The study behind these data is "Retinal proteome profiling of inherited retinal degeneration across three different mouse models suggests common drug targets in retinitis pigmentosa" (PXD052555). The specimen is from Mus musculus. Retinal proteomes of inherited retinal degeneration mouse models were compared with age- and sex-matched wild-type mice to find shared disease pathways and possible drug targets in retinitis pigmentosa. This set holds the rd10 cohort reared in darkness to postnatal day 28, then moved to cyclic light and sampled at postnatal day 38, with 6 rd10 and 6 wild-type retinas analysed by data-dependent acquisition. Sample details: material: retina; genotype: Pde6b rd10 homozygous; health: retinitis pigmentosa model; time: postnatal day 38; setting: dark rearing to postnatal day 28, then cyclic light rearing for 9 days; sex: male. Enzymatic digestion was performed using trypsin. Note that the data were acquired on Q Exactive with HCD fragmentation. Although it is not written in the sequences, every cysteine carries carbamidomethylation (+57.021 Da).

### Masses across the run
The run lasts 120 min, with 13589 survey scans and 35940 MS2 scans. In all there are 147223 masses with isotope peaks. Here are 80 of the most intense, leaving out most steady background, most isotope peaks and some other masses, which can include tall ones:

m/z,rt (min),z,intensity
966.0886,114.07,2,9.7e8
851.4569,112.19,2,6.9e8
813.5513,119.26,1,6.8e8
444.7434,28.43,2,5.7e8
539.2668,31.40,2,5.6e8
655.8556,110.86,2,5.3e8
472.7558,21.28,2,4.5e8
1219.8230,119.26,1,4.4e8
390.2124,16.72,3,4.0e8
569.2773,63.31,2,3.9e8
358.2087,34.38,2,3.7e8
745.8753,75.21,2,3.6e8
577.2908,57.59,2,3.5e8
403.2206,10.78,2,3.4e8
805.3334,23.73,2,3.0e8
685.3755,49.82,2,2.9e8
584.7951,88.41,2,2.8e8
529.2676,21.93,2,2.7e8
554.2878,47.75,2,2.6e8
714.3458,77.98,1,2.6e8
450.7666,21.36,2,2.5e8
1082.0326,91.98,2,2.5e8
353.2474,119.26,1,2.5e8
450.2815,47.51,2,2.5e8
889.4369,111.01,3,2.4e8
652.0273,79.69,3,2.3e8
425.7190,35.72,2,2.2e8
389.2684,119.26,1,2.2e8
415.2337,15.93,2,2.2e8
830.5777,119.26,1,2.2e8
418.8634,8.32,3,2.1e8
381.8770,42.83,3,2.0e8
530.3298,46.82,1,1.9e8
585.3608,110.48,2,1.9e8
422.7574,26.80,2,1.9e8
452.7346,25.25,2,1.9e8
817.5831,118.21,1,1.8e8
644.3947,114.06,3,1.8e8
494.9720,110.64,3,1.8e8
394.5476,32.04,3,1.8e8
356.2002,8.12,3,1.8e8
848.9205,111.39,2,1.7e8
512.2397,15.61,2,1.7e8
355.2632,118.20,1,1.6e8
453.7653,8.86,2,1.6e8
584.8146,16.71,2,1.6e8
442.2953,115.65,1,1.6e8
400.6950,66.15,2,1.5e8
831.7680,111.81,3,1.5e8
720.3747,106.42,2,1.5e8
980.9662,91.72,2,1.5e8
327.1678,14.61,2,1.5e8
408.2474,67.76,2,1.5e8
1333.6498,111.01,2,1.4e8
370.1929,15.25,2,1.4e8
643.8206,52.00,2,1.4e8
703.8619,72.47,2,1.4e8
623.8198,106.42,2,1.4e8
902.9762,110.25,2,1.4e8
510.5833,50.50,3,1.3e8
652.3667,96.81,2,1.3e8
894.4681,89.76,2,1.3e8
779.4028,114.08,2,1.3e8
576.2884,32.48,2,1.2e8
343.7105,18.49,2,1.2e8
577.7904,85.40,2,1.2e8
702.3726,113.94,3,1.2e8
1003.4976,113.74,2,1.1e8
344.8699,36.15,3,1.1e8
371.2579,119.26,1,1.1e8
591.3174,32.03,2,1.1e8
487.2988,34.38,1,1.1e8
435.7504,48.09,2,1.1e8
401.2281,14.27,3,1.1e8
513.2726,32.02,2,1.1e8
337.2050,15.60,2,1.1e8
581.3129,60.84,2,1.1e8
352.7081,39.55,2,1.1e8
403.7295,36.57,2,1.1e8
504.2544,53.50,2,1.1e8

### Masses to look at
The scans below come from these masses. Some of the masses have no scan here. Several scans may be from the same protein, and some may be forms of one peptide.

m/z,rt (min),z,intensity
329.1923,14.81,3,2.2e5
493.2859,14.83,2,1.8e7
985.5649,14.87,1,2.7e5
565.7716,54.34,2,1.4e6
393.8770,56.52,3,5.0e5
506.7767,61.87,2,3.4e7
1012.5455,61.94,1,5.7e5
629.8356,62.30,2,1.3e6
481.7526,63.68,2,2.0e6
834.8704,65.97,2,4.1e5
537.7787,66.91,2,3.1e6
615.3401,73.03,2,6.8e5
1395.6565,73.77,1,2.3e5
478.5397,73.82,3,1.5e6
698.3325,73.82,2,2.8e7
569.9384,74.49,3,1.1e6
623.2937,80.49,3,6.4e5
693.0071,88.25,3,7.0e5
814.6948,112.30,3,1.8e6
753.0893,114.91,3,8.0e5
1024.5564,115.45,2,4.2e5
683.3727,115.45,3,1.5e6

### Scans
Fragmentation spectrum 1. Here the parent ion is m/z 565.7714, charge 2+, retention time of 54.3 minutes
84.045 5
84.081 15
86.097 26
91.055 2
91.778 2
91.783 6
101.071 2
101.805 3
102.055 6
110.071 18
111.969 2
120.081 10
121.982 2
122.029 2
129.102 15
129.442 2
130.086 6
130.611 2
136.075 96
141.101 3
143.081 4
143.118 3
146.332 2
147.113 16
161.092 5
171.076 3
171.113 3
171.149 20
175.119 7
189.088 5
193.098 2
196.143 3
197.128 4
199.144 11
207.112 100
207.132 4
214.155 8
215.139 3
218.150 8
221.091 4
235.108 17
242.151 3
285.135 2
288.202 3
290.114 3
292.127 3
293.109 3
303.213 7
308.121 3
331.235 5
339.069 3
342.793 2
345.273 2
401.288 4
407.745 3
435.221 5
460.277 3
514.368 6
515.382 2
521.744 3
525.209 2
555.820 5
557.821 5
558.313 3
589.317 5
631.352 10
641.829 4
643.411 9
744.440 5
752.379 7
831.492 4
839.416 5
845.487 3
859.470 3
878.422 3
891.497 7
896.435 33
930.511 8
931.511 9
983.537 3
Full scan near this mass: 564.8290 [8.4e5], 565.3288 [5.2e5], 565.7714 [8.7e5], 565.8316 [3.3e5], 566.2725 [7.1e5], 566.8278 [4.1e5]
Candidate peptides:
#1 AYGSYEELAK (confidence 0.99)
Protein: Trans-1,2-dihydrobenzene-1,2-diol dehydrogenase (Dhdh, Q9DBB8)
Marked peaks:
ion	m/z
y1	147.113
y2	218.150
y3	331.235
y4	460.277
y5	589.317
y6	752.379
y7	839.416
y8	896.435
b2	235.108
b3	292.127
y1-H2O	129.102
y1-NH3	130.086
y8-H2O	878.422
y9-NH3++	521.744
a2	207.112
internal YG-CO	193.098
internal YG	221.091
internal YGS-H2O	290.114
internal YGS	308.121
imm E-H2O	84.045
imm K-NH3	84.081
imm L/I	86.097
imm E	102.055
imm Y	136.075

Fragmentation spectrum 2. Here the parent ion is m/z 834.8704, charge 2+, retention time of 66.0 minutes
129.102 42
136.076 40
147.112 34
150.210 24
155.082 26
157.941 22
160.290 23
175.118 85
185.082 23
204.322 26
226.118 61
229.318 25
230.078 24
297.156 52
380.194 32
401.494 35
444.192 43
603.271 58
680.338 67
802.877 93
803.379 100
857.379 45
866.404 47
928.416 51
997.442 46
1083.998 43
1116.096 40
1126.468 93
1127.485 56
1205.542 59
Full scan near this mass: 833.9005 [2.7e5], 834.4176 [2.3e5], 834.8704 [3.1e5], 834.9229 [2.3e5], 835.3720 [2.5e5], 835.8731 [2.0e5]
Candidate peptides:
#1 PGAAM[Oxidation]VEMADGYAVDR (confidence 0.99)
Protein: Heterogeneous nuclear ribonucleoprotein L (Hnrnpl, Q8R081)
Marked peaks:
ion	m/z
y1	175.118
y6	680.338
y8	866.404
y9	997.442
b2	155.082
b3	226.118
b4	297.156
b5	444.192
b5-CH4SO	380.194
precursor-CH4SO++	802.877
imm Y	136.076
precursor-CH4SO++ M+1	803.379

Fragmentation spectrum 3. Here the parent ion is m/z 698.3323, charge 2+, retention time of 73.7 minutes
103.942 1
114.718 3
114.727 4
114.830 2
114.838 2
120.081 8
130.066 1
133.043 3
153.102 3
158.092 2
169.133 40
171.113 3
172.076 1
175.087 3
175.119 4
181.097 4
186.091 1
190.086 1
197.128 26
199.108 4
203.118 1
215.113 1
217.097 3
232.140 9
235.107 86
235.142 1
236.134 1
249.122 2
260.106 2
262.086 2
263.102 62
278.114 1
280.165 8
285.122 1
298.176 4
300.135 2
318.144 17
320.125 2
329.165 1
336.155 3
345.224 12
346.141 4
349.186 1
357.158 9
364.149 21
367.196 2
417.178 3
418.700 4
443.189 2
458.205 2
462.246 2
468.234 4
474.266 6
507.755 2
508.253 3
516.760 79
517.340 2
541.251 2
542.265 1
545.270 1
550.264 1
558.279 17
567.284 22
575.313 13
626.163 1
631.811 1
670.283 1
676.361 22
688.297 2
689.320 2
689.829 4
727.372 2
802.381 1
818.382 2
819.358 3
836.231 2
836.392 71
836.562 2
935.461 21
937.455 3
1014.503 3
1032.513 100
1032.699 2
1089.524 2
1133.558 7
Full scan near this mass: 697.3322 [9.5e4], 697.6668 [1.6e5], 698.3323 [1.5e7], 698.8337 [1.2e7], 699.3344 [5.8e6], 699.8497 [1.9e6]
Candidate peptides:
#1 DFTPVCTTELGR (confidence 0.99)
Protein: Peroxiredoxin-6 (Prdx6, O08709)
Marked peaks:
ion	m/z
y1	175.119
y2	232.140
y3	345.224
y4	474.266
y5	575.313
y6	676.361
y7	836.392
y7++	418.700
y8	935.461
y8++	468.234
y9	1032.513
y9++	516.760
y10	1133.558
y10++	567.284
b2	263.102
b3	364.149
y1-NH3	158.092
y2-NH3	215.113
y7-H2O	818.382
y7-NH3	819.358
y9-H2O	1014.503
y9-H2O++	507.755
y11-H2O++	631.811
b3-H2O	346.141
b4-H2O	443.189
b5-H2O	542.265
a2	235.107
a3	336.155
precursor-H2O++	689.320
internal PV-CO	169.133
internal LG	171.113
internal TP-H2O	181.097
internal PV	197.128
internal TP	199.108
internal FT	249.122
internal VC	260.106
internal CT	262.086
internal TPV-H2O	280.165
internal TPV	298.176
internal PVC	357.158
internal TPVC	458.205
internal PVCTTE	688.297
imm F	120.081
imm C(cam)	133.043

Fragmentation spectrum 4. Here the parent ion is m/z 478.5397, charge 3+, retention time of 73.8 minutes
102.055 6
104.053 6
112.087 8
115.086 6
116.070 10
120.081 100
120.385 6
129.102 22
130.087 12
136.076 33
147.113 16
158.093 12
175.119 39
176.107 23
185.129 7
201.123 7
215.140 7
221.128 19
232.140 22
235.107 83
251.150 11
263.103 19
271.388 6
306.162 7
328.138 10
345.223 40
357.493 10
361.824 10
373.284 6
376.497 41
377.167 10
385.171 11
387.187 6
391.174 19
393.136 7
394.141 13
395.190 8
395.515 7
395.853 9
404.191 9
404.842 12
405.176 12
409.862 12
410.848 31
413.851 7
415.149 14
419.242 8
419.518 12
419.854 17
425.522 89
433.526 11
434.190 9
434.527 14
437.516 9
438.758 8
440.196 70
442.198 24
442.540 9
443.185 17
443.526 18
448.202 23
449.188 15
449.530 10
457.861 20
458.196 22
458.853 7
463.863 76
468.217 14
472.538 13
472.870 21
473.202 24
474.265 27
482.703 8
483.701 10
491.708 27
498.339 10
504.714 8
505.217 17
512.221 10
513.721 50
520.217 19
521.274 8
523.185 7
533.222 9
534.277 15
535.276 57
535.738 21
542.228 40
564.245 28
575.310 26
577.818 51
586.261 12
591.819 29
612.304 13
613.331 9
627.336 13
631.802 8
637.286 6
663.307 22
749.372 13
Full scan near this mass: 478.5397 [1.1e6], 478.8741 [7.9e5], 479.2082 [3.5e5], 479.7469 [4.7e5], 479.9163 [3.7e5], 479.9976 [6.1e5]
Compared with scan 3, this peptide measures about 37.95 Da heavier. Recurring here: that scan's b2, y1, y2 and y3. Moved by the same mass, divided by the ion's charge: scan 3's y4 to 512.221, y9++ to 535.738, y10++ to 586.261.
Candidate peptides:
#1 DFTPVCTTELGR with a calcium ion in place of two protons (+37.947 Da); the site is not settled (confidence 0.55)
#2 anything else (confidence 0.45)
Protein: Peroxiredoxin-6 (Prdx6, O08709), if the peptide is right
Marked peaks:
ion	m/z
y1	175.119
y2	232.140
y3	345.223
y4	512.221
y9++	535.738
y9+++	357.493
y10++	586.261
y10+++	391.174
y11+++	440.196
b2	263.103
y1-NH3	158.093
b4-H2O	443.185
a2	235.107
precursor-H2O+++	472.538
precursor-NH3+++	472.870
imm R-NH3	112.087
imm F	120.081
precursor-NH3+++ M+1	473.202

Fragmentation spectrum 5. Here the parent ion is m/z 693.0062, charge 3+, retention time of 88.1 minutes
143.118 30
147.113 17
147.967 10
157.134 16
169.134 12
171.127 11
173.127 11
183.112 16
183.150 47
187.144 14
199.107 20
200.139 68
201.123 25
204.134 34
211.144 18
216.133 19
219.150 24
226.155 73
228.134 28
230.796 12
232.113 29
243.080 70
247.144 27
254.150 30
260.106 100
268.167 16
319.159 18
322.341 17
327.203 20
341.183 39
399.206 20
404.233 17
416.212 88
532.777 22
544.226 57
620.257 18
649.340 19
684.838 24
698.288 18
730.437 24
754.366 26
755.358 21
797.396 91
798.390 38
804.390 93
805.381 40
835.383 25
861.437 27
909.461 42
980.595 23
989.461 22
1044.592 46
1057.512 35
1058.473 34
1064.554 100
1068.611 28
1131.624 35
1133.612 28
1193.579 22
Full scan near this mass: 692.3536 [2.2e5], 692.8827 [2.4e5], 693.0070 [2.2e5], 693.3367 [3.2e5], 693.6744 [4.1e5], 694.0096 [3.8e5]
Candidate peptides:
#1 VCPLPTTEDPGLPFHPN[Deamidated]GK (confidence 0.98)
Protein: LanC-like protein 2 (Lancl2, Q9JJK2)
Marked peaks:
ion	m/z
y1	147.113
y2	204.134
y3	319.159
y4	416.212
y7	797.396
y7++	399.206
y10	1064.554
y10++	532.777
y15++	804.390
y17++	909.461
y18++	989.461
b2	260.106
a2	232.113
internal PGL	268.167
internal PTTED	544.226

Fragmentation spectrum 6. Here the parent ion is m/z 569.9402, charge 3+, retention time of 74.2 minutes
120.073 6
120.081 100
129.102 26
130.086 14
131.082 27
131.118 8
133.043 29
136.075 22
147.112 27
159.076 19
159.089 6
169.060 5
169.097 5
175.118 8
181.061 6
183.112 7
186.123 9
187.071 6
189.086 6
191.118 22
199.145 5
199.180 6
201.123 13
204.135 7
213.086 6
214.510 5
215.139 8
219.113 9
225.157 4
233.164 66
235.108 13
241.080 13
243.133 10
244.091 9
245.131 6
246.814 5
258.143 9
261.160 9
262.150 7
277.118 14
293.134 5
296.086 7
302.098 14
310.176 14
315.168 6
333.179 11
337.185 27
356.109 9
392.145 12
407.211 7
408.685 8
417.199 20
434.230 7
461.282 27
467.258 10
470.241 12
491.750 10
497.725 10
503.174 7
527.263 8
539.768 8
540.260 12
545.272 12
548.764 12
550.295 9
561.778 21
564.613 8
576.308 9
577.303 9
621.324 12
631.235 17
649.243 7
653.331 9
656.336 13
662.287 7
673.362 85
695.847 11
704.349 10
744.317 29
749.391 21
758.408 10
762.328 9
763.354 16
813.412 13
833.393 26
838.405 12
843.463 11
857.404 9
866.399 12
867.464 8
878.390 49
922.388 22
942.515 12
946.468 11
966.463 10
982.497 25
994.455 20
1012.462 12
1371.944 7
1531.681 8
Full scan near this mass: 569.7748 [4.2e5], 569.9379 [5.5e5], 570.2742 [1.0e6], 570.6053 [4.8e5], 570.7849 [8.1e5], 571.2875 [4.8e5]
Candidate peptides:
#1 QEDFELLCPDGTRK (confidence 0.99)
Protein: Serotransferrin (Tf, Q921I1)
Marked peaks:
ion	m/z
y1	147.112
y4	461.282
y5	576.308
y6	673.362
y6++	337.185
y7	833.393
y7++	417.199
y8	946.468
b5	649.243
b6	762.328
y1-H2O	129.102
y1-NH3	130.086
y6-NH3	656.336
y7-NH3++	408.685
b2-NH3	241.080
b3-NH3	356.109
b4-NH3	503.174
b5-H2O	631.235
b6-H2O	744.317
b7-H2O	857.404
internal EDF	392.145
imm F	120.081
imm C(cam)	133.043

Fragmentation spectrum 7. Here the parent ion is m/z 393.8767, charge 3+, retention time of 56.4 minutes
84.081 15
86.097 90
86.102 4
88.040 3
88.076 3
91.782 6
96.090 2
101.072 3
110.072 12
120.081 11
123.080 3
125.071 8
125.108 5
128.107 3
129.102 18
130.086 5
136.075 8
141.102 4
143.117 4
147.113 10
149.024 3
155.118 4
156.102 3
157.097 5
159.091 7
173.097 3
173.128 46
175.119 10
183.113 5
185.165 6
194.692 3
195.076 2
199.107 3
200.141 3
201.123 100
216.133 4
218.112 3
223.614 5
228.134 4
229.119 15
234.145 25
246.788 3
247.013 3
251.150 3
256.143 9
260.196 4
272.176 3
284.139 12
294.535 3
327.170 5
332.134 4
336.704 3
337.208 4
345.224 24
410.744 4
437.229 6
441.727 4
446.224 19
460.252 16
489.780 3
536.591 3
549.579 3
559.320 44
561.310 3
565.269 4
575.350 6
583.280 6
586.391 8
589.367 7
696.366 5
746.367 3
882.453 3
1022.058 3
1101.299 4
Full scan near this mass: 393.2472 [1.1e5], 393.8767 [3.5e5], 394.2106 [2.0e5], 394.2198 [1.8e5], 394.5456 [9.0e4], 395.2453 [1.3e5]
Candidate peptides:
#1 LSPWIHPDSK (confidence 0.99)
Protein: Protein arginine N-methyltransferase 5 (Prmt5, Q8CIG8)
Marked peaks:
ion	m/z
y1	147.113
y2	234.145
y4	446.224
y4++	223.614
y5	583.280
y6	696.366
y7	882.453
y7++	441.727
y8+++	327.170
b2	201.123
y1-H2O	129.102
y1-NH3	130.086
y2-H2O	216.133
y5-H2O	565.269
b2-H2O	183.113
a2	173.128
internal IH	251.150
internal PW-CO	256.143
internal PW	284.139
internal WIH	437.229
imm K-NH3	84.081
imm L/I	86.097
imm D	88.040
imm H	110.072
imm W	159.091

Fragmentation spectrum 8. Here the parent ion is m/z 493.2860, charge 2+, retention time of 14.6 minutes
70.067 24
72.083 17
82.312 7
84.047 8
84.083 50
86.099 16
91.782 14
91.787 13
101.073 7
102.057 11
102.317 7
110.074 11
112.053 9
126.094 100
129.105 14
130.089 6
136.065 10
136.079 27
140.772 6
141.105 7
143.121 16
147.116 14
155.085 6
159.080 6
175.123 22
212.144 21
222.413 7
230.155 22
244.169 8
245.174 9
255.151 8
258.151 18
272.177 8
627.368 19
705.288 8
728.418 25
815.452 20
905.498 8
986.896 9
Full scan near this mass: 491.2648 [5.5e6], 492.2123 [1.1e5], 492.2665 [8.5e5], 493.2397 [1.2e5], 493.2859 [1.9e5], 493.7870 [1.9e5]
Candidate peptides:
#1 GSLRRGSPR (confidence 0.90)
Protein: Uncharacterized protein (Q3TNM4)
Marked peaks:
ion	m/z
y2	272.177
y6	728.418
b6	627.368
imm P	70.067
imm L/I	86.099

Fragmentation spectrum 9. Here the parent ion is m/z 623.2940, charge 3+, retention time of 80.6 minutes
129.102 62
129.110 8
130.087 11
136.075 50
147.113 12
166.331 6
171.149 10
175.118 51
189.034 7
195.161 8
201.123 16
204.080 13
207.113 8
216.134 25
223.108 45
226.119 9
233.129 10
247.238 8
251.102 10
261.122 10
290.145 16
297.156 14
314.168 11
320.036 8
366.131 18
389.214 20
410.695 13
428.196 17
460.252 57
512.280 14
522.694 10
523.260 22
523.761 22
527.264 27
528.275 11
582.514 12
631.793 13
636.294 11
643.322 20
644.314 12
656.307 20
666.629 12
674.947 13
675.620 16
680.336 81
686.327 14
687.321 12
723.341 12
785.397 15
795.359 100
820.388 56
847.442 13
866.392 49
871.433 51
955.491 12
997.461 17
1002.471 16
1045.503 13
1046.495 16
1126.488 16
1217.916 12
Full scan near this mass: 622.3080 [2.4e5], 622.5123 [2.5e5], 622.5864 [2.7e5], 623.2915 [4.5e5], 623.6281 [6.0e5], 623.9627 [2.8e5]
Against scan 2, the neutral mass is about 199.13 Da heavier. Shared peaks include that scan's y1, y6 and y8. Moved by the same mass: scan 2's b5 to 643.322 (b7 here).
Candidate peptides:
#1 SKPGAAMVEMADGYAVDR (confidence 0.99)
Protein: Heterogeneous nuclear ribonucleoprotein L (Hnrnpl, Q8R081)
Marked peaks:
ion	m/z
y1	175.118
y2	290.145
y3	389.214
y4	460.252
y6	680.336
y7	795.359
y8	866.392
y10	1126.488
b2	216.134
b6	512.280
b7	643.322
b9	871.433
b10	1002.471
internal PGA	226.119
internal PGAA	297.156
internal PGAAM	428.196
internal PGAAMV	527.264
imm Y	136.075

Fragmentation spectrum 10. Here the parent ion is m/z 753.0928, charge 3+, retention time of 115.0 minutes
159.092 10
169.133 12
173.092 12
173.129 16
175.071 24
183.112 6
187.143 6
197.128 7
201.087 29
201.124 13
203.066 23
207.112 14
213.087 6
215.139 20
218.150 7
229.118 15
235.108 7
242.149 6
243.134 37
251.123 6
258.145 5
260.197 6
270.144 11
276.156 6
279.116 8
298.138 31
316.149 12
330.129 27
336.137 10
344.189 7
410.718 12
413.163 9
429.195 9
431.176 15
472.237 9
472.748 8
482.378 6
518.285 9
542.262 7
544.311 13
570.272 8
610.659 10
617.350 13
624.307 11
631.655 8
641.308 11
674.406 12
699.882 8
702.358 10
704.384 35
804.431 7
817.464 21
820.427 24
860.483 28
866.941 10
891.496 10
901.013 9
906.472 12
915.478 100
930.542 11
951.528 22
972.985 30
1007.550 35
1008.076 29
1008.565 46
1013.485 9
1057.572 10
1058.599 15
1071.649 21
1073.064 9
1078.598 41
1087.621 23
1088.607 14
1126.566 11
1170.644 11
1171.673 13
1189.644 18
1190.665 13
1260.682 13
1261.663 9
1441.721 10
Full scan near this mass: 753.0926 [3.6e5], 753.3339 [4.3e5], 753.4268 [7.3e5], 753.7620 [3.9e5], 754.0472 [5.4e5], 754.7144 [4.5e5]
Candidate peptides:
#1 LELTEMARLLPVQENFLLK (confidence 0.99)
Protein: Calbindin (Calb1, P12658)
Marked peaks:
ion	m/z
y2	260.197
y3++	187.143
y7	891.496
y9	1087.621
y9++	544.311
y15++	901.013
y16++	951.528
y17++	1008.076
b2	243.134
b8++	472.748
b9	1057.572
b10	1170.644
a2	215.139
Likely interfering peptide: DSLDPSFTHAMQLLSVEIEK (3+, m/z 754.04): b2 203.066, y2 276.156, b3 316.149, b4 431.176, y4 518.285, y5 617.350, y6 704.384, y7 817.464, y10 1189.644, y11 1260.682

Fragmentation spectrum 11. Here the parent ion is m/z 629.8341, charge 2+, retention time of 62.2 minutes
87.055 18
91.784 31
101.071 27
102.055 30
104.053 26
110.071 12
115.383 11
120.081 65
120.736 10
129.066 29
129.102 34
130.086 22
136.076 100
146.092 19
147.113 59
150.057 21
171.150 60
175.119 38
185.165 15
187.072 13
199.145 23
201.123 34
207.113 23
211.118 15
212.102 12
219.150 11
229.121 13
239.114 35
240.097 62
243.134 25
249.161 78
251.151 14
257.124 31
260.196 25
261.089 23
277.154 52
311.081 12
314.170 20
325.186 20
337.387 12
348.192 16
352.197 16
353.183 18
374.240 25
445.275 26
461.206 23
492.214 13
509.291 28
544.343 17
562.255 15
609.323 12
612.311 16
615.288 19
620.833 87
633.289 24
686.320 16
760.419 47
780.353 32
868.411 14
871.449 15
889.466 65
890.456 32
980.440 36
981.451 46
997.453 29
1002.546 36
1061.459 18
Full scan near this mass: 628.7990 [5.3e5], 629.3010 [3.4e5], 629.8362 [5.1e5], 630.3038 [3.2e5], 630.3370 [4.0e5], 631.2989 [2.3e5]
Candidate peptides:
#1 QQIESEVANLK (confidence 0.99)
Protein: COP9 signalosome complex subunit 7a (Cops7a, Q9CZ04)
Marked peaks:
ion	m/z
y1	147.113
y2	260.196
y3	374.240
y4	445.275
y5	544.343
y7	760.419
y8	889.466
y9	1002.546
b2	257.124
y1-H2O	129.102
y1-NH3	130.086
y8-H2O	871.449
b2-H2O	239.114
b2-NH3	240.097
b3-H2O	352.197
b3-NH3	353.183
b8-NH3	868.411
b9-H2O	981.451
a1	101.071
precursor-H2O++	620.833
imm N	87.055
imm E	102.055

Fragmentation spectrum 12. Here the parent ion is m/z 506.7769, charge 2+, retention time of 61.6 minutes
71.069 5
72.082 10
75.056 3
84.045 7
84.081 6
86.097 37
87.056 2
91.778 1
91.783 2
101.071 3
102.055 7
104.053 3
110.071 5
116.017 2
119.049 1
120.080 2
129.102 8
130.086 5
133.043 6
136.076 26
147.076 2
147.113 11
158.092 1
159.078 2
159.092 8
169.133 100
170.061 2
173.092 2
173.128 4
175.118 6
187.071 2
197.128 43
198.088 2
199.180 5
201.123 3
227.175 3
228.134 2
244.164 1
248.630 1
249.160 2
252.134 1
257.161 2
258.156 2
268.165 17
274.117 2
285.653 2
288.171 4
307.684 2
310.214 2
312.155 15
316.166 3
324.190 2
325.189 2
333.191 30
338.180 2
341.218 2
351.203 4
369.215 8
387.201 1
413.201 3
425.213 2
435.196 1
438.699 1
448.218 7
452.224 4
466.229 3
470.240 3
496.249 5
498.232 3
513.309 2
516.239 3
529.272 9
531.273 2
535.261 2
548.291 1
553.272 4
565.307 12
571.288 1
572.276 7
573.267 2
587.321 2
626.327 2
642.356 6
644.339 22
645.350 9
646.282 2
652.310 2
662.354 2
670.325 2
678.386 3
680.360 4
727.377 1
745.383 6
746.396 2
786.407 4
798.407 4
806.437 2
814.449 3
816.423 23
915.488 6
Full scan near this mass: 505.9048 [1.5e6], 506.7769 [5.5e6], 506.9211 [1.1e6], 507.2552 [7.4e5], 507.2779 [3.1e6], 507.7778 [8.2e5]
Candidate peptides:
#1 PVATPVDWK (confidence 0.99)
Protein: Peroxiredoxin-6 (Prdx6, O08709)
Marked peaks:
ion	m/z
y1	147.113
y2	333.191
y3	448.218
y5	644.339
y6	745.383
y7	816.423
y8	915.488
b2	197.128
b3	268.165
b4	369.215
b7	680.360
y1-H2O	129.102
y1-NH3	130.086
y2-NH3	316.166
y4-H2O	529.272
y5-H2O	626.327
y6-H2O	727.377
y7-H2O	798.407
b4-H2O	351.203
b7-H2O	662.354
a2	169.133
a4	341.218
internal AT	173.092
internal PVD	312.155
internal TPVD	413.201
internal PVDW	498.232
imm V	72.082
imm K-NH3	84.081
imm W	159.092

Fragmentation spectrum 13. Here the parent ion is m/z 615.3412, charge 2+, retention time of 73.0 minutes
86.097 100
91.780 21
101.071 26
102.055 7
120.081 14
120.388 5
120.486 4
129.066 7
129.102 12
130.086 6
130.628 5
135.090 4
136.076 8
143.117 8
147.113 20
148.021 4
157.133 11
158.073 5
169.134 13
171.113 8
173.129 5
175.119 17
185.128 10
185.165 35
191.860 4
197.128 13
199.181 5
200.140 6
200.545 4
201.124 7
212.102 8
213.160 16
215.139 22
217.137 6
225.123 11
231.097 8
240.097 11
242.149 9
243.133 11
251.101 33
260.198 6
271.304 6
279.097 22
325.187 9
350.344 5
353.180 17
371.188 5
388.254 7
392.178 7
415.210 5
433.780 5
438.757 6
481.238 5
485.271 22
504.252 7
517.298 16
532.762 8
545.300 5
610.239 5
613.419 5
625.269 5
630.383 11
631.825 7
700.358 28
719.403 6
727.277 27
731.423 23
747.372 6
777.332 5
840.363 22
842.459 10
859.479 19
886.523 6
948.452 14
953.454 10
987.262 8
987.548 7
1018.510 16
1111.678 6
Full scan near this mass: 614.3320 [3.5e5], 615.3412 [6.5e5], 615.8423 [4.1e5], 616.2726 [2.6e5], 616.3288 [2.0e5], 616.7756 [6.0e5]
Candidate peptides:
#1 ELQQTLEQLK (confidence 0.99)
Protein: Nuclear mitotic apparatus protein 1 (Numa1, E9Q7G0)
Marked peaks:
ion	m/z
y1	147.113
y2	260.198
y3	388.254
y4	517.298
y5	630.383
y6	731.423
y7	859.479
y8	987.548
b2	243.133
b3	371.188
y1-H2O	129.102
y1-NH3	130.086
y7-NH3	842.459
y8-H2O++	485.271
b2-H2O	225.123
b3-H2O	353.180
b4-H2O	481.238
b8-NH3	953.454
a1	102.055
a2	215.139
imm L/I	86.097
imm Q	101.071

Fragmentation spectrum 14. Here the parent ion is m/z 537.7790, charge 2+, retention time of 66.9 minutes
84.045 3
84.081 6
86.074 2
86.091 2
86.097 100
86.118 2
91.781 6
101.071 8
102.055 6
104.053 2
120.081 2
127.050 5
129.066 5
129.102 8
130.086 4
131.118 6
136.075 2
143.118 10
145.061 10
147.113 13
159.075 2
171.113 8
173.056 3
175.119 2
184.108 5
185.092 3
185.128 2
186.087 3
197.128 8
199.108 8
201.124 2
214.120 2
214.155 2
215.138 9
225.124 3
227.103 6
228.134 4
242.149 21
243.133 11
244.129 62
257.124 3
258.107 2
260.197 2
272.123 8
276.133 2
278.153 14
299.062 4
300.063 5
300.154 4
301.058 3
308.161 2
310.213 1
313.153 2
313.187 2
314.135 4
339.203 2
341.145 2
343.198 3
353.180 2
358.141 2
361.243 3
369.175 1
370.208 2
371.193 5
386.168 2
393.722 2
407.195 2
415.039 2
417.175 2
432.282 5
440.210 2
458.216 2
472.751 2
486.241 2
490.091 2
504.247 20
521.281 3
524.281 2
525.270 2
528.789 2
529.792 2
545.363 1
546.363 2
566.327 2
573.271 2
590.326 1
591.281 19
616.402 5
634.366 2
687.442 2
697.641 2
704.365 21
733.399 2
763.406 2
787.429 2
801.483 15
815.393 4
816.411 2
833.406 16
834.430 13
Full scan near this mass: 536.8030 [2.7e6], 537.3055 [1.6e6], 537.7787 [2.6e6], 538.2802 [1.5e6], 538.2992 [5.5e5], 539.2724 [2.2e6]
Candidate peptides:
#1 AGLELSPEMK (confidence 0.99)
Protein: Calbindin (Calb1, P12658)
Marked peaks:
ion	m/z
y1	147.113
y2	278.153
y3	407.195
y4	504.247
y5	591.281
y6	704.365
y7	833.406
b2	129.066
b3	242.149
b4	371.193
y1-H2O	129.102
y1-NH3	130.086
y4-H2O	486.241
y5-H2O	573.271
y7-H2O	815.393
b4-H2O	353.180
a2	101.071
a3	214.155
a4	343.198
internal GL-CO	143.118
internal GL	171.113
internal SP	185.092
internal PE-CO	199.108
internal LS	201.124
internal LE-CO	215.138
internal LE-H2O	225.124
internal PE	227.103
internal LE	243.133
internal GLE	300.154
internal SPE	314.135
internal PEM	358.141
imm E-H2O	84.045
imm K-NH3	84.081
imm L/I	86.097
imm E	102.055
imm M	104.053
Likely interfering peptide: LQAEIFQAR (2+, m/z 538.30): y1 175.119, b3 313.187, y4 521.281, y5 634.366, y6 763.406

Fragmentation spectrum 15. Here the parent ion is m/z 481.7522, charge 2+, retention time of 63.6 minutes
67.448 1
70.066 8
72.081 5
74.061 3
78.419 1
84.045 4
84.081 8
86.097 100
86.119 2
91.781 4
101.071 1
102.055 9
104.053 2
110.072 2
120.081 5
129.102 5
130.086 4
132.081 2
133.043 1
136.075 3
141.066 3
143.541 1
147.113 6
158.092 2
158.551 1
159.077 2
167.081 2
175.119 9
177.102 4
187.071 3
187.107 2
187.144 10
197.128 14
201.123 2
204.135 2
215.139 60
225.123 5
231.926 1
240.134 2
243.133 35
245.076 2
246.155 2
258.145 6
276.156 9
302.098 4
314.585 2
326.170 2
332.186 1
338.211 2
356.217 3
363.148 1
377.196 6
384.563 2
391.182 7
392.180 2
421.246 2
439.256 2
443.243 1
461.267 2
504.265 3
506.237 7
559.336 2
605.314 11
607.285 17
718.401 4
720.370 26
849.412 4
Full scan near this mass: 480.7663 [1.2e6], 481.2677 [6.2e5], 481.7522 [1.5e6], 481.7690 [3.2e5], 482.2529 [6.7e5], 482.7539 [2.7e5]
Candidate peptides:
#1 LELTEMAR (confidence 0.99)
Protein: Calbindin (Calb1, P12658)
Marked peaks:
ion	m/z
y1	175.119
y2	246.155
y3	377.196
y4	506.237
y5	607.285
y6	720.370
y7	849.412
b2	243.133
b3	356.217
y1-NH3	158.092
b2-H2O	225.123
b4-H2O	439.256
a2	215.139
imm T	74.061
imm E-H2O	84.045
imm L/I	86.097
imm E	102.055
imm M	104.053
Likely interfering peptide: ELLTLDEK (2+, m/z 480.77): y1 147.113, y2 276.156, y3 391.182, y4 504.265, y5 605.314, y6 718.401

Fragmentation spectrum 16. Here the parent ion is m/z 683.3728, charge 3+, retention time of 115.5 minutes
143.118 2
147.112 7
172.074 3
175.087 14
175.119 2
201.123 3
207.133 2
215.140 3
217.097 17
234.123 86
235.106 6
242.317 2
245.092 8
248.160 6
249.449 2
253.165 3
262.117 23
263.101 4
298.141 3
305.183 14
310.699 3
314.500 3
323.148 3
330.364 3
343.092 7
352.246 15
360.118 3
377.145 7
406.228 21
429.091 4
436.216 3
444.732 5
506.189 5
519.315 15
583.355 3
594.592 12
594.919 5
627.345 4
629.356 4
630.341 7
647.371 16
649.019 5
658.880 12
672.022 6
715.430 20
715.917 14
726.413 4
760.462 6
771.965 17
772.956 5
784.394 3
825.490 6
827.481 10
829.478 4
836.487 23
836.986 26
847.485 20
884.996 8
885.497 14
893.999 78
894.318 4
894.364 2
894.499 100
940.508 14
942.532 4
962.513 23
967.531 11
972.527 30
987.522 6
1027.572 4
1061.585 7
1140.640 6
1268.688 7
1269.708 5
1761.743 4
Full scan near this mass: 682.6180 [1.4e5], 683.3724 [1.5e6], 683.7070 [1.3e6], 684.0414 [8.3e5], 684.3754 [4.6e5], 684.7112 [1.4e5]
Candidate peptides:
#1 NFDEILRVVDSLQLTGTK (confidence 0.99)
Protein: Peroxiredoxin-6 (Prdx6, O08709)
Marked peaks:
ion	m/z
y1	147.112
y2	248.160
y3	305.183
y4	406.228
y5	519.315
y6	647.371
y7	760.462
y8	847.485
y9	962.513
y10	1061.585
y12++	658.880
y13++	715.430
y14++	771.965
y15++	836.487
y16++	893.999
y17++	967.531
b2	262.117
b3	377.145
b4	506.189
b7++	444.732
b8	987.522
y6-H2O	629.356
y6-NH3	630.341
y8-H2O	829.478
y15-H2O++	827.481
y16-H2O++	884.996
y16-NH3++	885.497
b2-NH3	245.092
b3-NH3	360.118
b7-NH3++	436.216
a2	234.123
internal SL	201.123
internal LT	215.140
internal FD-CO	235.106
internal FD	263.101
y15++ M+1	836.986
y16++ M+1	894.499

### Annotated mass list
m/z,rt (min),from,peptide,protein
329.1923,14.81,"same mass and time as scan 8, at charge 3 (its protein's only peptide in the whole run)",GSLRRGSPR,Uncharacterized protein (Q3TNM4) (rests on one peptide)
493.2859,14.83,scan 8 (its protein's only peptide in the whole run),GSLRRGSPR,Uncharacterized protein (Q3TNM4) (rests on one peptide)
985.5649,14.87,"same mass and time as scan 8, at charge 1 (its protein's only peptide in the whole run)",GSLRRGSPR,Uncharacterized protein (Q3TNM4) (rests on one peptide)
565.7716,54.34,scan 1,AYGSYEELAK,Dhdh
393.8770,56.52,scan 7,LSPWIHPDSK,Prmt5
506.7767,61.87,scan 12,PVATPVDWK,Prdx6
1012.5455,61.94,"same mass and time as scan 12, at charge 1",PVATPVDWK,Prdx6
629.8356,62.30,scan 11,QQIESEVANLK,Cops7a
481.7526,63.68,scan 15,LELTEMAR,Calb1
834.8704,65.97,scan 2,PGAAM[Oxidation]VEMADGYAVDR,Hnrnpl
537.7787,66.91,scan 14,AGLELSPEMK,Calb1
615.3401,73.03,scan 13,ELQQTLEQLK,Numa1
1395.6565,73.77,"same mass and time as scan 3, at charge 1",DFTPVCTTELGR,Prdx6
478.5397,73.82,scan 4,"DFTPVCTTELGR plus a calcium ion in place of two protons (+37.947 Da), site not determined (uncertain)","Prdx6, if the peptide is right"
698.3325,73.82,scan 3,DFTPVCTTELGR,Prdx6
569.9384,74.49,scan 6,QEDFELLCPDGTRK,Tf
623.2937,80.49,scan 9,SKPGAAMVEMADGYAVDR,Hnrnpl
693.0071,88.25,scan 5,VCPLPTTEDPGLPFHPN[Deamidated]GK,Lancl2
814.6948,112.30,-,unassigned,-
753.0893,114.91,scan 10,LELTEMARLLPVQENFLLK,Calb1
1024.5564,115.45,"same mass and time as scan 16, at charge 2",NFDEILRVVDSLQLTGTK,Prdx6
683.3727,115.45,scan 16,NFDEILRVVDSLQLTGTK,Prdx6

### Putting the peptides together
- Scans 2 and 9: 2 peptides of Heterogeneous nuclear ribonucleoprotein L (Hnrnpl, Q8R081). These scans cover residues 414-431 of its 586 residues.
- Scans 3, 12 and 16: 3 peptides of Peroxiredoxin-6 (Prdx6, O08709). These scans cover residues 42-53 and 156-182 of its 224 residues. Scan 4 may belong here too.
- Scans 10, 14 and 15: 3 peptides of Calbindin (Calb1, P12658). These scans cover residues 50-59 and 162-180 of its 261 residues.